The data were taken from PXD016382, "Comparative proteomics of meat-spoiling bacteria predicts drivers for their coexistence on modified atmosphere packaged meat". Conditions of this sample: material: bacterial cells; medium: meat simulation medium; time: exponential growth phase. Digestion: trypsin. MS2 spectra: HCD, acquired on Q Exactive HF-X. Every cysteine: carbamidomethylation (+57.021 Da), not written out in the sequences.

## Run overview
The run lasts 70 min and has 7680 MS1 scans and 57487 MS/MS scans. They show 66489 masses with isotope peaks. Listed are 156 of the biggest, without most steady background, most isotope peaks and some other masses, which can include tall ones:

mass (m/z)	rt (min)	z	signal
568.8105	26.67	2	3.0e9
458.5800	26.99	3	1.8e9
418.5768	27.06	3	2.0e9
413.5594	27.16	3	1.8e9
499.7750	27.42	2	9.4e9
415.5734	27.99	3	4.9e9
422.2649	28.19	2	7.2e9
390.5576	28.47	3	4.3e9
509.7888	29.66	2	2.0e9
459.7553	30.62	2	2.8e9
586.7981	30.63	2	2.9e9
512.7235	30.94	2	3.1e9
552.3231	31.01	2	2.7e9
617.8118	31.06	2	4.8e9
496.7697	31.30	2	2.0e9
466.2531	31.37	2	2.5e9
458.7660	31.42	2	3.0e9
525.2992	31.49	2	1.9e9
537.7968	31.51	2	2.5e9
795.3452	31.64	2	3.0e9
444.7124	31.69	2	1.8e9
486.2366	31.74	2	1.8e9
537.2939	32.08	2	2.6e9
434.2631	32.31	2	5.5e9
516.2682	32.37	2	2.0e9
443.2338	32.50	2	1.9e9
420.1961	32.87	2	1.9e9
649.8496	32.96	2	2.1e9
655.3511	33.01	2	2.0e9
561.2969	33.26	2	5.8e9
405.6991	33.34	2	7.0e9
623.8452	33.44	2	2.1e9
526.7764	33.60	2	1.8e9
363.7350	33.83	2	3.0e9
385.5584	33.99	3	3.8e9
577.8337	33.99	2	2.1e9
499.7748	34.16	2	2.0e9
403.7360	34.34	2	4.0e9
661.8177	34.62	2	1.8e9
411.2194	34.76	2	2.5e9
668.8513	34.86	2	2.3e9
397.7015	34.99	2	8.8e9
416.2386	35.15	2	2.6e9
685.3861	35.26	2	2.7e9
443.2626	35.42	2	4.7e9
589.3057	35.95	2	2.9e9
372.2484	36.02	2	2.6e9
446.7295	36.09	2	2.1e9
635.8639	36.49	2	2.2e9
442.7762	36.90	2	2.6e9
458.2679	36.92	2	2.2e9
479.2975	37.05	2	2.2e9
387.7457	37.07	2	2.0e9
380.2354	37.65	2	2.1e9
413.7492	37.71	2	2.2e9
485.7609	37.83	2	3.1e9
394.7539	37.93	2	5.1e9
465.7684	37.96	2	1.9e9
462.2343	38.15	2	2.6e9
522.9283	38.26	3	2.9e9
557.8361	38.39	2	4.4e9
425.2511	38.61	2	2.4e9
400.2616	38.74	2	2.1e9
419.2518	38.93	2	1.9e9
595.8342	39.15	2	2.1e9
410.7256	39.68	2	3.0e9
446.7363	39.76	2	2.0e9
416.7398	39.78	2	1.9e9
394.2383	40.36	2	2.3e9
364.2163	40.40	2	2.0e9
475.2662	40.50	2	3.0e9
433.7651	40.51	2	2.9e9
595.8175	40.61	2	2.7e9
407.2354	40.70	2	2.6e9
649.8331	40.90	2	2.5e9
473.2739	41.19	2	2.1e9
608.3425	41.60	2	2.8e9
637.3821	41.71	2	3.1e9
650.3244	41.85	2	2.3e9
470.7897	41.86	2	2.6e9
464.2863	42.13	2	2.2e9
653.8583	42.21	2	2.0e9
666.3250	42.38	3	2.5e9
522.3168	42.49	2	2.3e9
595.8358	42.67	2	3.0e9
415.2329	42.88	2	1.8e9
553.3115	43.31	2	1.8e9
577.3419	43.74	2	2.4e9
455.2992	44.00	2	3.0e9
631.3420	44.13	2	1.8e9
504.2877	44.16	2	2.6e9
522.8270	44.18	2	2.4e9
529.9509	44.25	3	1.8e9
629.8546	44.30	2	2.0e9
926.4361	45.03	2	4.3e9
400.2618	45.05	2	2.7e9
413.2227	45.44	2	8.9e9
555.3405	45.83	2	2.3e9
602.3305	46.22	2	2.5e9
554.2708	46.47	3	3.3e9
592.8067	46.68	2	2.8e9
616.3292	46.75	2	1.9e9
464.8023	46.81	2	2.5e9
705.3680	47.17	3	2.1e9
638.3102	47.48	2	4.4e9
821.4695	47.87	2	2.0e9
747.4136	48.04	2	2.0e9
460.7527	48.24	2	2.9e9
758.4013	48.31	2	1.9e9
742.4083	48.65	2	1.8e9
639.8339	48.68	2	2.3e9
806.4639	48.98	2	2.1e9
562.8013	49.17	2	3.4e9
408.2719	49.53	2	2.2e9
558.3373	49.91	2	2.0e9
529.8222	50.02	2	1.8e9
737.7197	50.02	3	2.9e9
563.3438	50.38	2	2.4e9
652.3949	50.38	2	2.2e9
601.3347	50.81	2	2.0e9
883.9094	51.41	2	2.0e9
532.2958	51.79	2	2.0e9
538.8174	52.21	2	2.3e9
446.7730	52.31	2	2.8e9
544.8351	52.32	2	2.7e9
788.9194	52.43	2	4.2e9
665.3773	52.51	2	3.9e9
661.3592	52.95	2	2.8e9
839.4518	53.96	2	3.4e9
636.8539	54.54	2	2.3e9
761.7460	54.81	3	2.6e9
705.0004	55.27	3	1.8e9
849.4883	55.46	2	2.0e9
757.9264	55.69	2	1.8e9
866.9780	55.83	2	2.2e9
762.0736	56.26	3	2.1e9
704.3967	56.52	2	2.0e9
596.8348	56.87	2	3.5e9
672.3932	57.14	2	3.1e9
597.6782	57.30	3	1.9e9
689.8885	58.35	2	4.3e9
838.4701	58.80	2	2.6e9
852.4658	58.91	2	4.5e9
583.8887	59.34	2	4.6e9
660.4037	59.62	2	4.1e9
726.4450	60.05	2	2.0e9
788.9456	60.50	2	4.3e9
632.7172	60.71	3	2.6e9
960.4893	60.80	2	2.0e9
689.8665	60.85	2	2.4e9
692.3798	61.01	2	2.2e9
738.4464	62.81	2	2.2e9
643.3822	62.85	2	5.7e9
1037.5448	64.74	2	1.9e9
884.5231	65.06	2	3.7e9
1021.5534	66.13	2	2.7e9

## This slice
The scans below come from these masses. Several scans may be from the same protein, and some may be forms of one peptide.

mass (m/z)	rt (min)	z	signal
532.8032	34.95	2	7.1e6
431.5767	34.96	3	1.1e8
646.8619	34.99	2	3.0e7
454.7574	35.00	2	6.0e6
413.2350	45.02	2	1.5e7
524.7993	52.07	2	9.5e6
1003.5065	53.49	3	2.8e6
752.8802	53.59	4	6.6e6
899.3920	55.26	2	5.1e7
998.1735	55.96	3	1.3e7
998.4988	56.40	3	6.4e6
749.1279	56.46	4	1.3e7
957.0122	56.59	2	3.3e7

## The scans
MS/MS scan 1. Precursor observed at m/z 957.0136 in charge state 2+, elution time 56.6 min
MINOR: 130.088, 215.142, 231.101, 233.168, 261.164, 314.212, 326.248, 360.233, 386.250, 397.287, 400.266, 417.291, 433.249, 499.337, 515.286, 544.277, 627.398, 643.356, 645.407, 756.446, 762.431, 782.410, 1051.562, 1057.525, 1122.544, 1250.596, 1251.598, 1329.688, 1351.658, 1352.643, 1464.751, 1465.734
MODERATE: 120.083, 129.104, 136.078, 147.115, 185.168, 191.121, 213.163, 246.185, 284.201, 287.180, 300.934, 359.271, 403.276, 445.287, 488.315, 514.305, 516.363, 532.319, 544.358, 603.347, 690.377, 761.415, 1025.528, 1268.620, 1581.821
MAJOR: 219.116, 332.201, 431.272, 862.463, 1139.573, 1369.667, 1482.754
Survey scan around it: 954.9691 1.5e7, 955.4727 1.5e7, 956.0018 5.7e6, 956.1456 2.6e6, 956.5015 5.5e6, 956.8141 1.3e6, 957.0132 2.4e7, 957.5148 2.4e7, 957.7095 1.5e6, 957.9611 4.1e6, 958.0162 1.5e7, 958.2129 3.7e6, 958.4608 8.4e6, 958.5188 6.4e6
Fragment matches: 147.115 y1 | 246.185 y2 | 359.271 y3 | 488.315 y4 | 603.347 y5 | 690.377 y6 | 761.415 y7 | 862.463 y8 | 1025.528 y9 | 1139.573 y10 | 1268.620 y11 | 1369.667 y12 | 1482.754 y13 | 1581.821 y14 | 219.116 b2 | 332.201 b3 | 431.272 b4 | 544.358 b5 | 645.407 b6 | 1051.562 b9 | 129.104 y1-18 | 130.088 y1-17 | 1122.544 y10-17 | 1251.598 y11-17 | 1351.658 y12-18 | 1352.643 y12-17 | 1464.751 y13-18 | 1465.734 y13-17 | 782.410 y14-18^2 | 627.398 b6-18 | 756.446 b7-18 | 191.121 a2 | 403.276 a4 | 516.363 a5 | 185.168 internal-IV-28 | 213.163 internal-IV | 215.142 internal-LT | 231.101 internal-TE | 233.168 internal-FI-28 | 261.164 internal-FI | 314.212 internal-VLT | 326.248 internal-IVL | 360.233 internal-FIV | 120.083 F immonium | 136.078 Y immonium
Leading candidate: AFIVLTENYTASDELVK
Chance of being right: 99%

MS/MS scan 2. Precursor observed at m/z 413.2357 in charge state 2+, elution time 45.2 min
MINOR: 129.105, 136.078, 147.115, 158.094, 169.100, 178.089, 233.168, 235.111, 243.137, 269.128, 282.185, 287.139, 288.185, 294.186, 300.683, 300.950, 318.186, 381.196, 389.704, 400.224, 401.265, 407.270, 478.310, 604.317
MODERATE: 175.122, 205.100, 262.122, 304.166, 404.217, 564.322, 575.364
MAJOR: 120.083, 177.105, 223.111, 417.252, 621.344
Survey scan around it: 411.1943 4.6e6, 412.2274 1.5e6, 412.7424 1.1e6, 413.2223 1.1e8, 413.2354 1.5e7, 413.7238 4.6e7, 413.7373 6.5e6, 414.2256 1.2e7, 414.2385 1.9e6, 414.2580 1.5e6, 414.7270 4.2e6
Fragment matches: 147.115 y1 | 294.186 y2 | 407.270 y3 | 478.310 y4 | 575.364 y5 | 288.185 y5^2 | 129.105 y1-18 | 223.111 a2 | 282.185 internal-PAL | 120.083 F immonium | 136.078 Y immonium
Leading candidate: SYPALFK
Chance of being right: 98%

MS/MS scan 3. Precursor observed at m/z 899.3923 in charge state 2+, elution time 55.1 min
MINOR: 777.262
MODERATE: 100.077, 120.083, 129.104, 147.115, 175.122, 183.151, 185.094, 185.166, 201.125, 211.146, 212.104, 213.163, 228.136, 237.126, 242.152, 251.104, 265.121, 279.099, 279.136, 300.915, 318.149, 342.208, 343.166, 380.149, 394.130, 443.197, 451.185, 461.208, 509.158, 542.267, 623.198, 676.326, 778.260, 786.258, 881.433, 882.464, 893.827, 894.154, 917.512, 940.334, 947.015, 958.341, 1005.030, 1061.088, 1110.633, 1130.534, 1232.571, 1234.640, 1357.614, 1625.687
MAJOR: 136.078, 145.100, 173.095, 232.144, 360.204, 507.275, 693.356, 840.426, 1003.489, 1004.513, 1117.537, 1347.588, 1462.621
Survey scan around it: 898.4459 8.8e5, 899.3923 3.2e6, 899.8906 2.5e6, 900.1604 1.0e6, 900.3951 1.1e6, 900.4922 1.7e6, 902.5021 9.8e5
Fragment matches: 175.122 y1 | 232.144 y2 | 360.204 y3 | 507.275 y4 | 693.356 y5 | 840.426 y6 | 1003.489 y7 | 1117.537 y8 | 1232.571 y9 | 1347.588 y10 | 1462.621 y11 | 1625.687 y12 | 173.095 b2 | 451.185 b4 | 676.326 y5-17 | 318.149 b3-18 | 778.260 b7-17 | 940.334 b8-18 | 145.100 a2 | 237.126 internal-TY-28 | 251.104 internal-YD-28 | 265.121 internal-TY | 279.099 internal-YD | 380.149 internal-TYD | 394.130 internal-YDD | 509.158 internal-YDDD | 120.083 F immonium | 136.078 Y immonium
Leading candidate: ATYDDDNYFWFQGR
Chance of being right: 99%

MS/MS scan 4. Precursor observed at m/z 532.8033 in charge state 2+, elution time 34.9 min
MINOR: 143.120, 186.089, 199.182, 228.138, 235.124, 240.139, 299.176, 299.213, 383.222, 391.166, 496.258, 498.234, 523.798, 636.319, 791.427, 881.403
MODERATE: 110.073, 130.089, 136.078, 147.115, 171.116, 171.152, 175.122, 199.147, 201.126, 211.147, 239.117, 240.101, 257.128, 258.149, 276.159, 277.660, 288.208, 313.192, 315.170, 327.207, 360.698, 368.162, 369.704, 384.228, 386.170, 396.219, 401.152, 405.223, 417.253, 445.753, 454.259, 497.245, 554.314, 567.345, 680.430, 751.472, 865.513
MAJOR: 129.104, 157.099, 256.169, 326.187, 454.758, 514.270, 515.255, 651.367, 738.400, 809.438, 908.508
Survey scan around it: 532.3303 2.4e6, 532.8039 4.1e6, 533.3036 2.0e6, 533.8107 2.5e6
Fragment matches: 175.122 y1 | 288.208 y2 | 417.253 y3 | 554.314 y4 | 651.367 y5 | 326.187 y5^2 | 738.400 y6 | 369.704 y6^2 | 809.438 y7 | 405.223 y7^2 | 908.508 y8 | 454.758 y8^2 | 157.099 b2 | 256.169 b3 | 327.207 b4 | 360.698 y6-18^2 | 791.427 y7-18 | 396.219 y7-18^2 | 445.753 y8-18^2 | 129.104 a2 | 299.213 a4 | 523.798 p-18^2 | 143.120 internal-VA-28 | 171.116 internal-VA | 171.152 internal-VV-28 | 199.147 internal-VV | 235.124 internal-PH | 240.139 internal-VAS-18 | 258.149 internal-VAS | 110.073 H immonium
Leading candidate: GVVASPHELR
Chance of being right: 99%

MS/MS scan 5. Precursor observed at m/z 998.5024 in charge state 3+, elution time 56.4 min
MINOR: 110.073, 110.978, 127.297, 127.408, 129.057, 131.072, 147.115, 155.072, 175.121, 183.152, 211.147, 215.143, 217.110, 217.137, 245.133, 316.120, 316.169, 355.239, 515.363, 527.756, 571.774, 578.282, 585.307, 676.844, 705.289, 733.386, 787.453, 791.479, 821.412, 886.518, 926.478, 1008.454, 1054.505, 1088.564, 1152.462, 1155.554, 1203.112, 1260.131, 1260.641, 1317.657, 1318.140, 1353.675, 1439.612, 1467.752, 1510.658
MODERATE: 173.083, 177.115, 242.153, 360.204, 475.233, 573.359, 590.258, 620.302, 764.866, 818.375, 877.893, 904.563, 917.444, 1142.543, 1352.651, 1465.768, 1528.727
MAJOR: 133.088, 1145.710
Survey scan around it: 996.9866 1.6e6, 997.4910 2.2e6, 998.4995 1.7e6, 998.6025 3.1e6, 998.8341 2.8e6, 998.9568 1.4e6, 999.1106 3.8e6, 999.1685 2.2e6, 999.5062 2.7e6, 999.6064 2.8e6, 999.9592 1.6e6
Fragment matches: 175.121 y1 | 360.204 y3 | 475.233 y4 | 590.258 y5 | 705.289 y6 | 818.375 y7 | 917.444 y8 | 1054.505 y9 | 527.756 y9^2 | 1155.554 y10 | 578.282 y10^2 | 1528.727 y13 | 764.866 y13^2 | 821.412 y14^2 | 926.478 y16^2 | 316.120 b3 | 585.307 b5 | 1142.543 b11 | 571.774 b11^2 | 620.302 b12^2 | 676.844 b13^2 | 1465.768 b14 | 733.386 b14^2 | 1088.564 b20^2 | 1260.131 b23^2 | 1317.657 b24^2 | 110.073 H immonium | 1260.641 b23^2 13C
Leading candidate: DAEIRPGSMGQPLLPEFTHVIDDN(deam)GQR
Chance of being right: 99%

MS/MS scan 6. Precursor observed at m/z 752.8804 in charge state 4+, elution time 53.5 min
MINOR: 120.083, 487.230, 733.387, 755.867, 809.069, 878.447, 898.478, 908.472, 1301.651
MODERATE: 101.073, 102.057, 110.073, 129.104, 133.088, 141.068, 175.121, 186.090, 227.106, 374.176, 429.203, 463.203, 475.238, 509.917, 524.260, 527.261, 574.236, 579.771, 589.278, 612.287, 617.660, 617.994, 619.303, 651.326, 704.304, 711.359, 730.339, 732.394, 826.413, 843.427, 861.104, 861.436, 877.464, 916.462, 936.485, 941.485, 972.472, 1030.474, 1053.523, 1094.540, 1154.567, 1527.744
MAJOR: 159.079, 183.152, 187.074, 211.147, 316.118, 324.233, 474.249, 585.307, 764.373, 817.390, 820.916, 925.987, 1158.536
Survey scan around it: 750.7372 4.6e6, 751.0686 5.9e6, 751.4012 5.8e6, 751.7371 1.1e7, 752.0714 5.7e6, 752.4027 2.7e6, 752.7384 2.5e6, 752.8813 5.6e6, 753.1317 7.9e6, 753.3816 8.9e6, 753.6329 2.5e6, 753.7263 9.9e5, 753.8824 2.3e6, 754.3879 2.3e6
Compared with scan 5, the neutral mass is about 15.01 Da heavier. Recurring here: scan 5's b3, b5 and y1.
Fragment matches: 175.121 y1 | 474.249 y4 | 589.278 y5 | 704.304 y6 | 817.390 y7 | 916.462 y8 | 1053.523 y9 | 527.261 y9^2 | 1154.567 y10 | 1301.651 y11 | 651.326 y11^2 | 1527.744 y13 | 764.373 y13^2 | 509.917 y13^3 | 820.916 y14^2 | 877.464 y15^2 | 925.987 y16^2 | 617.660 y16^3 | 941.485 y25^3 | 187.074 b2 | 316.118 b3 | 429.203 b4 | 585.307 b5 | 826.413 b8 | 487.230 b9^2 | 1030.474 b10 | 1158.536 b11 | 579.771 b11^2 | 755.867 y13-17^2 | 1094.540 b11-64 | 159.079 a2 | 183.152 internal-PL-28 | 186.090 internal-GQ | 211.147 internal-PL | 227.106 internal-PE | 324.233 internal-PLL | 374.176 internal-PEF | 574.236 internal-PGSM(ox)GQ | 612.287 internal-PEFTH | 711.359 internal-PEFTHV | 101.073 Q immonium | 102.057 E immonium | 110.073 H immonium | 120.083 F immonium | 617.994 y16^3 13C
Leading candidate: DAEIRPGSM(ox)GQPLLPEFTHVIDDNGQR
Chance of being right: 99%

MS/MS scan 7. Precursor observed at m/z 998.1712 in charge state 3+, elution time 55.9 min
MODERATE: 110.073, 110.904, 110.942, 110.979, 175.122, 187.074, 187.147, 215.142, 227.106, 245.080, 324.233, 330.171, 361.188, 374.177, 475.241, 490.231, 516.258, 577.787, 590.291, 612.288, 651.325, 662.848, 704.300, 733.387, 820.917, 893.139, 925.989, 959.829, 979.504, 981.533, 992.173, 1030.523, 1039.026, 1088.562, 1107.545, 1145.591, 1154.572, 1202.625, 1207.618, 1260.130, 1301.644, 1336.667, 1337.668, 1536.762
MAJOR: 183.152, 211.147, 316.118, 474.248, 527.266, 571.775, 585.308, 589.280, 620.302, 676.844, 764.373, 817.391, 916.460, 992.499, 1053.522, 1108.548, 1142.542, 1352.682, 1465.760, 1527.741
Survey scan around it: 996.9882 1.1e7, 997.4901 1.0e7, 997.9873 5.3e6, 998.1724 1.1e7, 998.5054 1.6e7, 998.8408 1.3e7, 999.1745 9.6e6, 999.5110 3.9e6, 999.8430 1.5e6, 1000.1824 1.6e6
Compared with scan 5, this peptide measures about 0.99 Da lighter. Recurring here: scan 5's b11^2, b12^2, b13^2, b14, b14^2, b20^2, b23^2 and y1. Shifted by that mass: scan 5's y4 to 474.248, y6 to 704.300, y7 to 817.391, y8 to 916.460, y9 to 1053.522.
Fragment matches: 175.122 y1 | 474.248 y4 | 589.280 y5 | 704.300 y6 | 817.391 y7 | 916.460 y8 | 1053.522 y9 | 527.266 y9^2 | 1154.572 y10 | 577.787 y10^2 | 1301.644 y11 | 651.325 y11^2 | 1527.741 y13 | 764.373 y13^2 | 820.917 y14^2 | 925.989 y16^2 | 893.139 y24^3 | 959.829 y26^3 | 187.074 b2 | 316.118 b3 | 585.308 b5 | 1142.542 b11 | 571.775 b11^2 | 620.302 b12^2 | 1352.682 b13 | 676.844 b13^2 | 1465.760 b14 | 733.387 b14^2 | 1039.026 b19^2 | 1088.562 b20^2 | 1202.625 b22^2 | 1260.130 b23^2 | 361.188 b7-18^2 | 1336.667 b25-18^2 | 992.173 p-18^3 | 992.499 p-17^3 | 183.152 internal-PL-28 | 211.147 internal-PL | 227.106 internal-PE | 324.233 internal-PLL | 374.177 internal-PEF | 612.288 internal-PEFTH | 110.073 H immonium
Leading candidate: DAEIRPGSMGQPLLPEFTHVIDDNGQR
Chance of being right: 99%

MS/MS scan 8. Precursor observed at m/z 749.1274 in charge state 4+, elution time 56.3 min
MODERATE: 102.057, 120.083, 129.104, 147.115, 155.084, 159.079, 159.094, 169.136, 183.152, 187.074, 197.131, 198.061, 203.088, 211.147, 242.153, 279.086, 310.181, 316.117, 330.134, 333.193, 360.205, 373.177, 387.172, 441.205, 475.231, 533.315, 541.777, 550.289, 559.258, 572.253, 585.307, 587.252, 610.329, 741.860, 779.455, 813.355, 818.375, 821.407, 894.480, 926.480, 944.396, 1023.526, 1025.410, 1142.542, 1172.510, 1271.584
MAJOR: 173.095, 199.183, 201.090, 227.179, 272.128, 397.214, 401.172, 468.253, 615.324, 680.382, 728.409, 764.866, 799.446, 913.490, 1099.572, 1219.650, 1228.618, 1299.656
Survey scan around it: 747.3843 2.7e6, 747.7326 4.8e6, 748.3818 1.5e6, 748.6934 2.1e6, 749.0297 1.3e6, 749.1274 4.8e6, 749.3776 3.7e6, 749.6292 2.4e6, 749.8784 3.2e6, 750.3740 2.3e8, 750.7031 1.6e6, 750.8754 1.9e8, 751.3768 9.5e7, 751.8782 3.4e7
Same neutral mass as scan 5, at another charge and at about the same time. The peaks in common include that scan's b5, b11, y3, y4, y7, y13^2, y14^2 and y16^2.
Fragment matches: 360.205 y3 | 475.231 y4 | 818.375 y7 | 764.866 y13^2 | 821.407 y14^2 | 926.480 y16^2 | 187.074 b2 | 316.117 b3 | 585.307 b5 | 1142.542 b11 | 572.253 y5-18 | 159.079 a2 | 102.057 E immonium | 120.083 F immonium
Leading candidate: DAEIRPGSMGQPLLPEFTHVIDDN(deam)GQR
Chance of being right: 90%

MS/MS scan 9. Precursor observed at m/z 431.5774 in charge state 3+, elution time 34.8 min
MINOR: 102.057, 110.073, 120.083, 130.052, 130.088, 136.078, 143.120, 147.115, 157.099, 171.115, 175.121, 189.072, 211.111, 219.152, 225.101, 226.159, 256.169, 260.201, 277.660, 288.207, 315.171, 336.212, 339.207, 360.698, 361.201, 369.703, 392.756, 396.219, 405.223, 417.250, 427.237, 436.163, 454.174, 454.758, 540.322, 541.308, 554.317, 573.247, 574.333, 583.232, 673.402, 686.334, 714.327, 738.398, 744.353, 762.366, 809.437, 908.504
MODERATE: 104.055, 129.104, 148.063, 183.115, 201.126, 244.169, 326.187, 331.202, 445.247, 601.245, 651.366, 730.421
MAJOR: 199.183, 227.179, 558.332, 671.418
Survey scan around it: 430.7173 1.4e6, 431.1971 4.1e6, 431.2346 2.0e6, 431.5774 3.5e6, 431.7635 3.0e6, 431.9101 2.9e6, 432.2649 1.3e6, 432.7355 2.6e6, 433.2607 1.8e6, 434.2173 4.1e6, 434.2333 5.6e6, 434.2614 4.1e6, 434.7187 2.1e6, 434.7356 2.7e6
Compared with scan 4, the neutral mass is about 228.12 Da heavier. The two peak together, so the shorter may have broken off the longer in the ion source. Recurring here: that scan's y5, y5^2, y6, y6^2, y7, y7^2, y8 and y8^2.
Fragment matches: 175.121 y1 | 288.207 y2 | 417.250 y3 | 554.317 y4 | 277.660 y4^2 | 651.366 y5 | 326.187 y5^2 | 738.398 y6 | 369.703 y6^2 | 809.437 y7 | 405.223 y7^2 | 908.504 y8 | 454.758 y8^2 | 360.698 y6-18^2 | 396.219 y7-18^2 | 211.111 b2-18 | 102.057 a1 | 201.126 a2 | 110.073 H immonium
Leading candidate: EVGVVASPHELR
Chance of being right: 90%

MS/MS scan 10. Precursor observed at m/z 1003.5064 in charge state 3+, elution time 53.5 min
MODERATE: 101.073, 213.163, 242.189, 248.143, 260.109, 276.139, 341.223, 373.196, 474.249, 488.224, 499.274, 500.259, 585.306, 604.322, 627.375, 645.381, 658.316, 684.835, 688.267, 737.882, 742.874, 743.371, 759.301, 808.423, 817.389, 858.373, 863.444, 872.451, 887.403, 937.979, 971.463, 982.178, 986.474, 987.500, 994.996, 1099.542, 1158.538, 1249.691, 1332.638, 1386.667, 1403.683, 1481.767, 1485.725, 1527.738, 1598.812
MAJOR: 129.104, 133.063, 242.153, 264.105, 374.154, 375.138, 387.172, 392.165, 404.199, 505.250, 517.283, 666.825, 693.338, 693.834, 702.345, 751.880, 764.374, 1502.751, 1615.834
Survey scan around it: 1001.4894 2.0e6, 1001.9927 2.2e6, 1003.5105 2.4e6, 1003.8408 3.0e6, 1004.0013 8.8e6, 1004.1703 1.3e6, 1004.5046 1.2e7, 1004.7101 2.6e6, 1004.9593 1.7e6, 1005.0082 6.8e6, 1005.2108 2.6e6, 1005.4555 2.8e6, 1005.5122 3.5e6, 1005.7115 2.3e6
Same neutral mass as scan 6, at another charge and at about the same time. Recurring here: scan 6's b5, b11, y4, y7, y13 and y13^2.
Fragment matches: 474.249 y4 | 817.389 y7 | 1527.738 y13 | 764.374 y13^2 | 585.306 b5 | 1158.538 b11 | 684.835 b13^2 | 1481.767 b14 | 101.073 Q immonium
Leading candidate: DAEIRPGSM(ox)GQPLLPEFTHVIDDNGQR
Chance of being right: 60%
Alternative assignments: something unlisted (confidence 40%)

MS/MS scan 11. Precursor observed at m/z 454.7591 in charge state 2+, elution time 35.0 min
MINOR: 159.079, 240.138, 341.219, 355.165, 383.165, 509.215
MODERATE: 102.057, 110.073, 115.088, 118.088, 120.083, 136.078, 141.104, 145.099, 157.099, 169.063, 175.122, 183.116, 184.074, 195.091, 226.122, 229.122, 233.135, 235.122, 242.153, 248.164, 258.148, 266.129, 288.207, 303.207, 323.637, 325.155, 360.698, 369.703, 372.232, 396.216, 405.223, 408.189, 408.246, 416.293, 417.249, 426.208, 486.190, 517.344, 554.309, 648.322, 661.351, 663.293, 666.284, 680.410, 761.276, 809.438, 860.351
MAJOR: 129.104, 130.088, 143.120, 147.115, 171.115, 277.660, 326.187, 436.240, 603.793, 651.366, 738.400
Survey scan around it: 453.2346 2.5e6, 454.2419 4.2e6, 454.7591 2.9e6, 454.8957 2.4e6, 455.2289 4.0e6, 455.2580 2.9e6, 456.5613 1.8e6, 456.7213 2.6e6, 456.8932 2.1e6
Compared with scan 4, the neutral mass is about 156.09 Da lighter. Shared peaks include scan 4's y3, y4, y5, y5^2, y6, y6^2, y7 and y7^2. Moved by the same mass: that scan's b4 to 171.115 (b2 here).
Fragment matches: 175.122 y1 | 288.207 y2 | 417.249 y3 | 554.309 y4 | 277.660 y4^2 | 651.366 y5 | 326.187 y5^2 | 738.400 y6 | 369.703 y6^2 | 809.438 y7 | 405.223 y7^2 | 171.115 b2 | 258.148 b3 | 360.698 y6-18^2 | 396.216 y7-18^2 | 240.138 b3-18 | 143.120 a2 | 159.079 internal-AS | 235.122 internal-PH | 102.057 E immonium | 110.073 H immonium
Leading candidate: VASPHELR
Chance of being right: 99%

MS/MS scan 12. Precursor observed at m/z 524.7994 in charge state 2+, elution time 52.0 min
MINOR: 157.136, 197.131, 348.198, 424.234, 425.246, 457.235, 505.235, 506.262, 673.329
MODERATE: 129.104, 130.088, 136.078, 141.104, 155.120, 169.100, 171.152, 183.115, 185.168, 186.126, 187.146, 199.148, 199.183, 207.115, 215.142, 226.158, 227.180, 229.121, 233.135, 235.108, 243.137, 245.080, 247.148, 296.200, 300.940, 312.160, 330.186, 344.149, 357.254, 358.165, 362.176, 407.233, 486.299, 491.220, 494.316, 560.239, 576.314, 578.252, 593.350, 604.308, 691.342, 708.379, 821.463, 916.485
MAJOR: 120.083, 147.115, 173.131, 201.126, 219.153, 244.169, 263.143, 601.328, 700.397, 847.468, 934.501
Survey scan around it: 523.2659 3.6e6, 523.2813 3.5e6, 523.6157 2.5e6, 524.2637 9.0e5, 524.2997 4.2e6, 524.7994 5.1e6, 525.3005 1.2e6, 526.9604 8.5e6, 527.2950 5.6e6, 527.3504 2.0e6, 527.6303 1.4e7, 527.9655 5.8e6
Fragment matches: 147.115 y1 | 244.169 y2 | 357.254 y3 | 486.299 y4 | 601.328 y5 | 700.397 y6 | 847.468 y7 | 424.234 y7^2 | 934.501 y8 | 201.126 b2 | 348.198 b3 | 691.342 b6 | 129.104 y1-18 | 130.088 y1-17 | 226.158 y2-18 | 916.485 y8-18 | 183.115 b2-18 | 330.186 b3-18 | 673.329 b6-18 | 173.131 a2 | 215.142 internal-EL-28 | 219.153 internal-FV-28 | 243.137 internal-EL | 245.080 internal-DE | 247.148 internal-FV | 344.149 internal-VDE | 358.165 internal-DEL | 362.176 internal-FVD | 457.235 internal-VDEL | 491.220 internal-FVDE | 120.083 F immonium
Leading candidate: ISFVDELPK via the M+1 peak
Chance of being right: 99%

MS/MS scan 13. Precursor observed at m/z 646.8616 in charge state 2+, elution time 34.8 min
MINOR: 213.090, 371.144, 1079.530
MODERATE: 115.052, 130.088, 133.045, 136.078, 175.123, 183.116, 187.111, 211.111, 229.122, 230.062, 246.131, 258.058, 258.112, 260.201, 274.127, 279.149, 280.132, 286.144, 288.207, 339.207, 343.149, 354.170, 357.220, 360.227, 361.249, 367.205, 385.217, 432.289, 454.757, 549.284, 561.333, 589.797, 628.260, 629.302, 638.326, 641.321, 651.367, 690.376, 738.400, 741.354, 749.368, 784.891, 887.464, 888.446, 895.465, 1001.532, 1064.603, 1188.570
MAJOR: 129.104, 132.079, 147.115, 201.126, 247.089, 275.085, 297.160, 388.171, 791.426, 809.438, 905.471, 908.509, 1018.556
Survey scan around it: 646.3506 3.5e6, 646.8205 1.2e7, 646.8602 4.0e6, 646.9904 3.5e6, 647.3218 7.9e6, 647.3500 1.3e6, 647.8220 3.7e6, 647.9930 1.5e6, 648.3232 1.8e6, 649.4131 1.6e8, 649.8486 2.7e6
The same neutral mass as scan 9, at another charge and at about the same time. Shared peaks include scan 9's y1, y2, y5, y6, y7, y8 and y8^2.
Fragment matches: 175.123 y1 | 288.207 y2 | 651.367 y5 | 738.400 y6 | 809.438 y7 | 908.509 y8 | 454.757 y8^2 | 1064.603 y10 | 229.122 b2 | 286.144 b3 | 385.217 b4 | 791.426 y7-18 | 211.111 b2-18 | 367.205 b4-18 | 201.126 a2 | 357.220 a4
Leading candidate: EVGVVASPHELR
Chance of being right: 99%
Probably co-isolated: NCLNTEEATIK, 2+, precursor 646.82. Ions: 147.115 y1 | 260.201 y2 | 275.085 b2 | 361.249 y3 | 388.171 b3 | 432.289 y4 | 561.333 y5 | 690.376 y6 | 905.471 y8 | 1018.556 y9

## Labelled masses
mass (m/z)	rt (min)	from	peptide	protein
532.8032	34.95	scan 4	GVVASPHELR	Acyl--CoA ligase (A0A1D2KGC6)
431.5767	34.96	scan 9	EVGVVASPHELR	Acyl--CoA ligase (A0A1D2KGC6)
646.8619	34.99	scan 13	EVGVVASPHELR	Acyl--CoA ligase (A0A1D2KGC6)
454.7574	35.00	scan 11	VASPHELR	Acyl--CoA ligase (A0A1D2KGC6)
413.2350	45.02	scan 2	SYPALFK	Acyl--CoA ligase (A0A1D2KGC6)
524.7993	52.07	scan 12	ISFVDELPK via the M+1 peak	Acyl--CoA ligase (A0A1D2KGC6)
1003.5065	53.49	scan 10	DAEIRPGSM(ox)GQPLLPEFTHVIDDNGQR (uncertain)	Acyl--CoA ligase (A0A1D2KGC6), if the peptide is right
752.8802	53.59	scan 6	DAEIRPGSM(ox)GQPLLPEFTHVIDDNGQR	Acyl--CoA ligase (A0A1D2KGC6)
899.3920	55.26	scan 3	ATYDDDNYFWFQGR	Acyl--CoA ligase (A0A1D2KGC6)
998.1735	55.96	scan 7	DAEIRPGSMGQPLLPEFTHVIDDNGQR	Acyl--CoA ligase (A0A1D2KGC6)
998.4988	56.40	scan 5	DAEIRPGSMGQPLLPEFTHVIDDN(deam)GQR	Acyl--CoA ligase (A0A1D2KGC6)
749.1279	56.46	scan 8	DAEIRPGSMGQPLLPEFTHVIDDN(deam)GQR	Acyl--CoA ligase (A0A1D2KGC6)
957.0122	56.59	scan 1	AFIVLTENYTASDELVK	Acyl--CoA ligase (A0A1D2KGC6)

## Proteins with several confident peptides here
- Scans 1, 2, 3, 4, 5, 6, 7, 8, 9, 11, 12 and 13: 8 peptides of Acyl--CoA ligase (CNY62_06000, A0A1D2KGC6). These scans cover residues 333-359, 373-379, 403-416, 445-456, 462-478 and 497-505 of its 521 residues. Scan 10 may belong here too.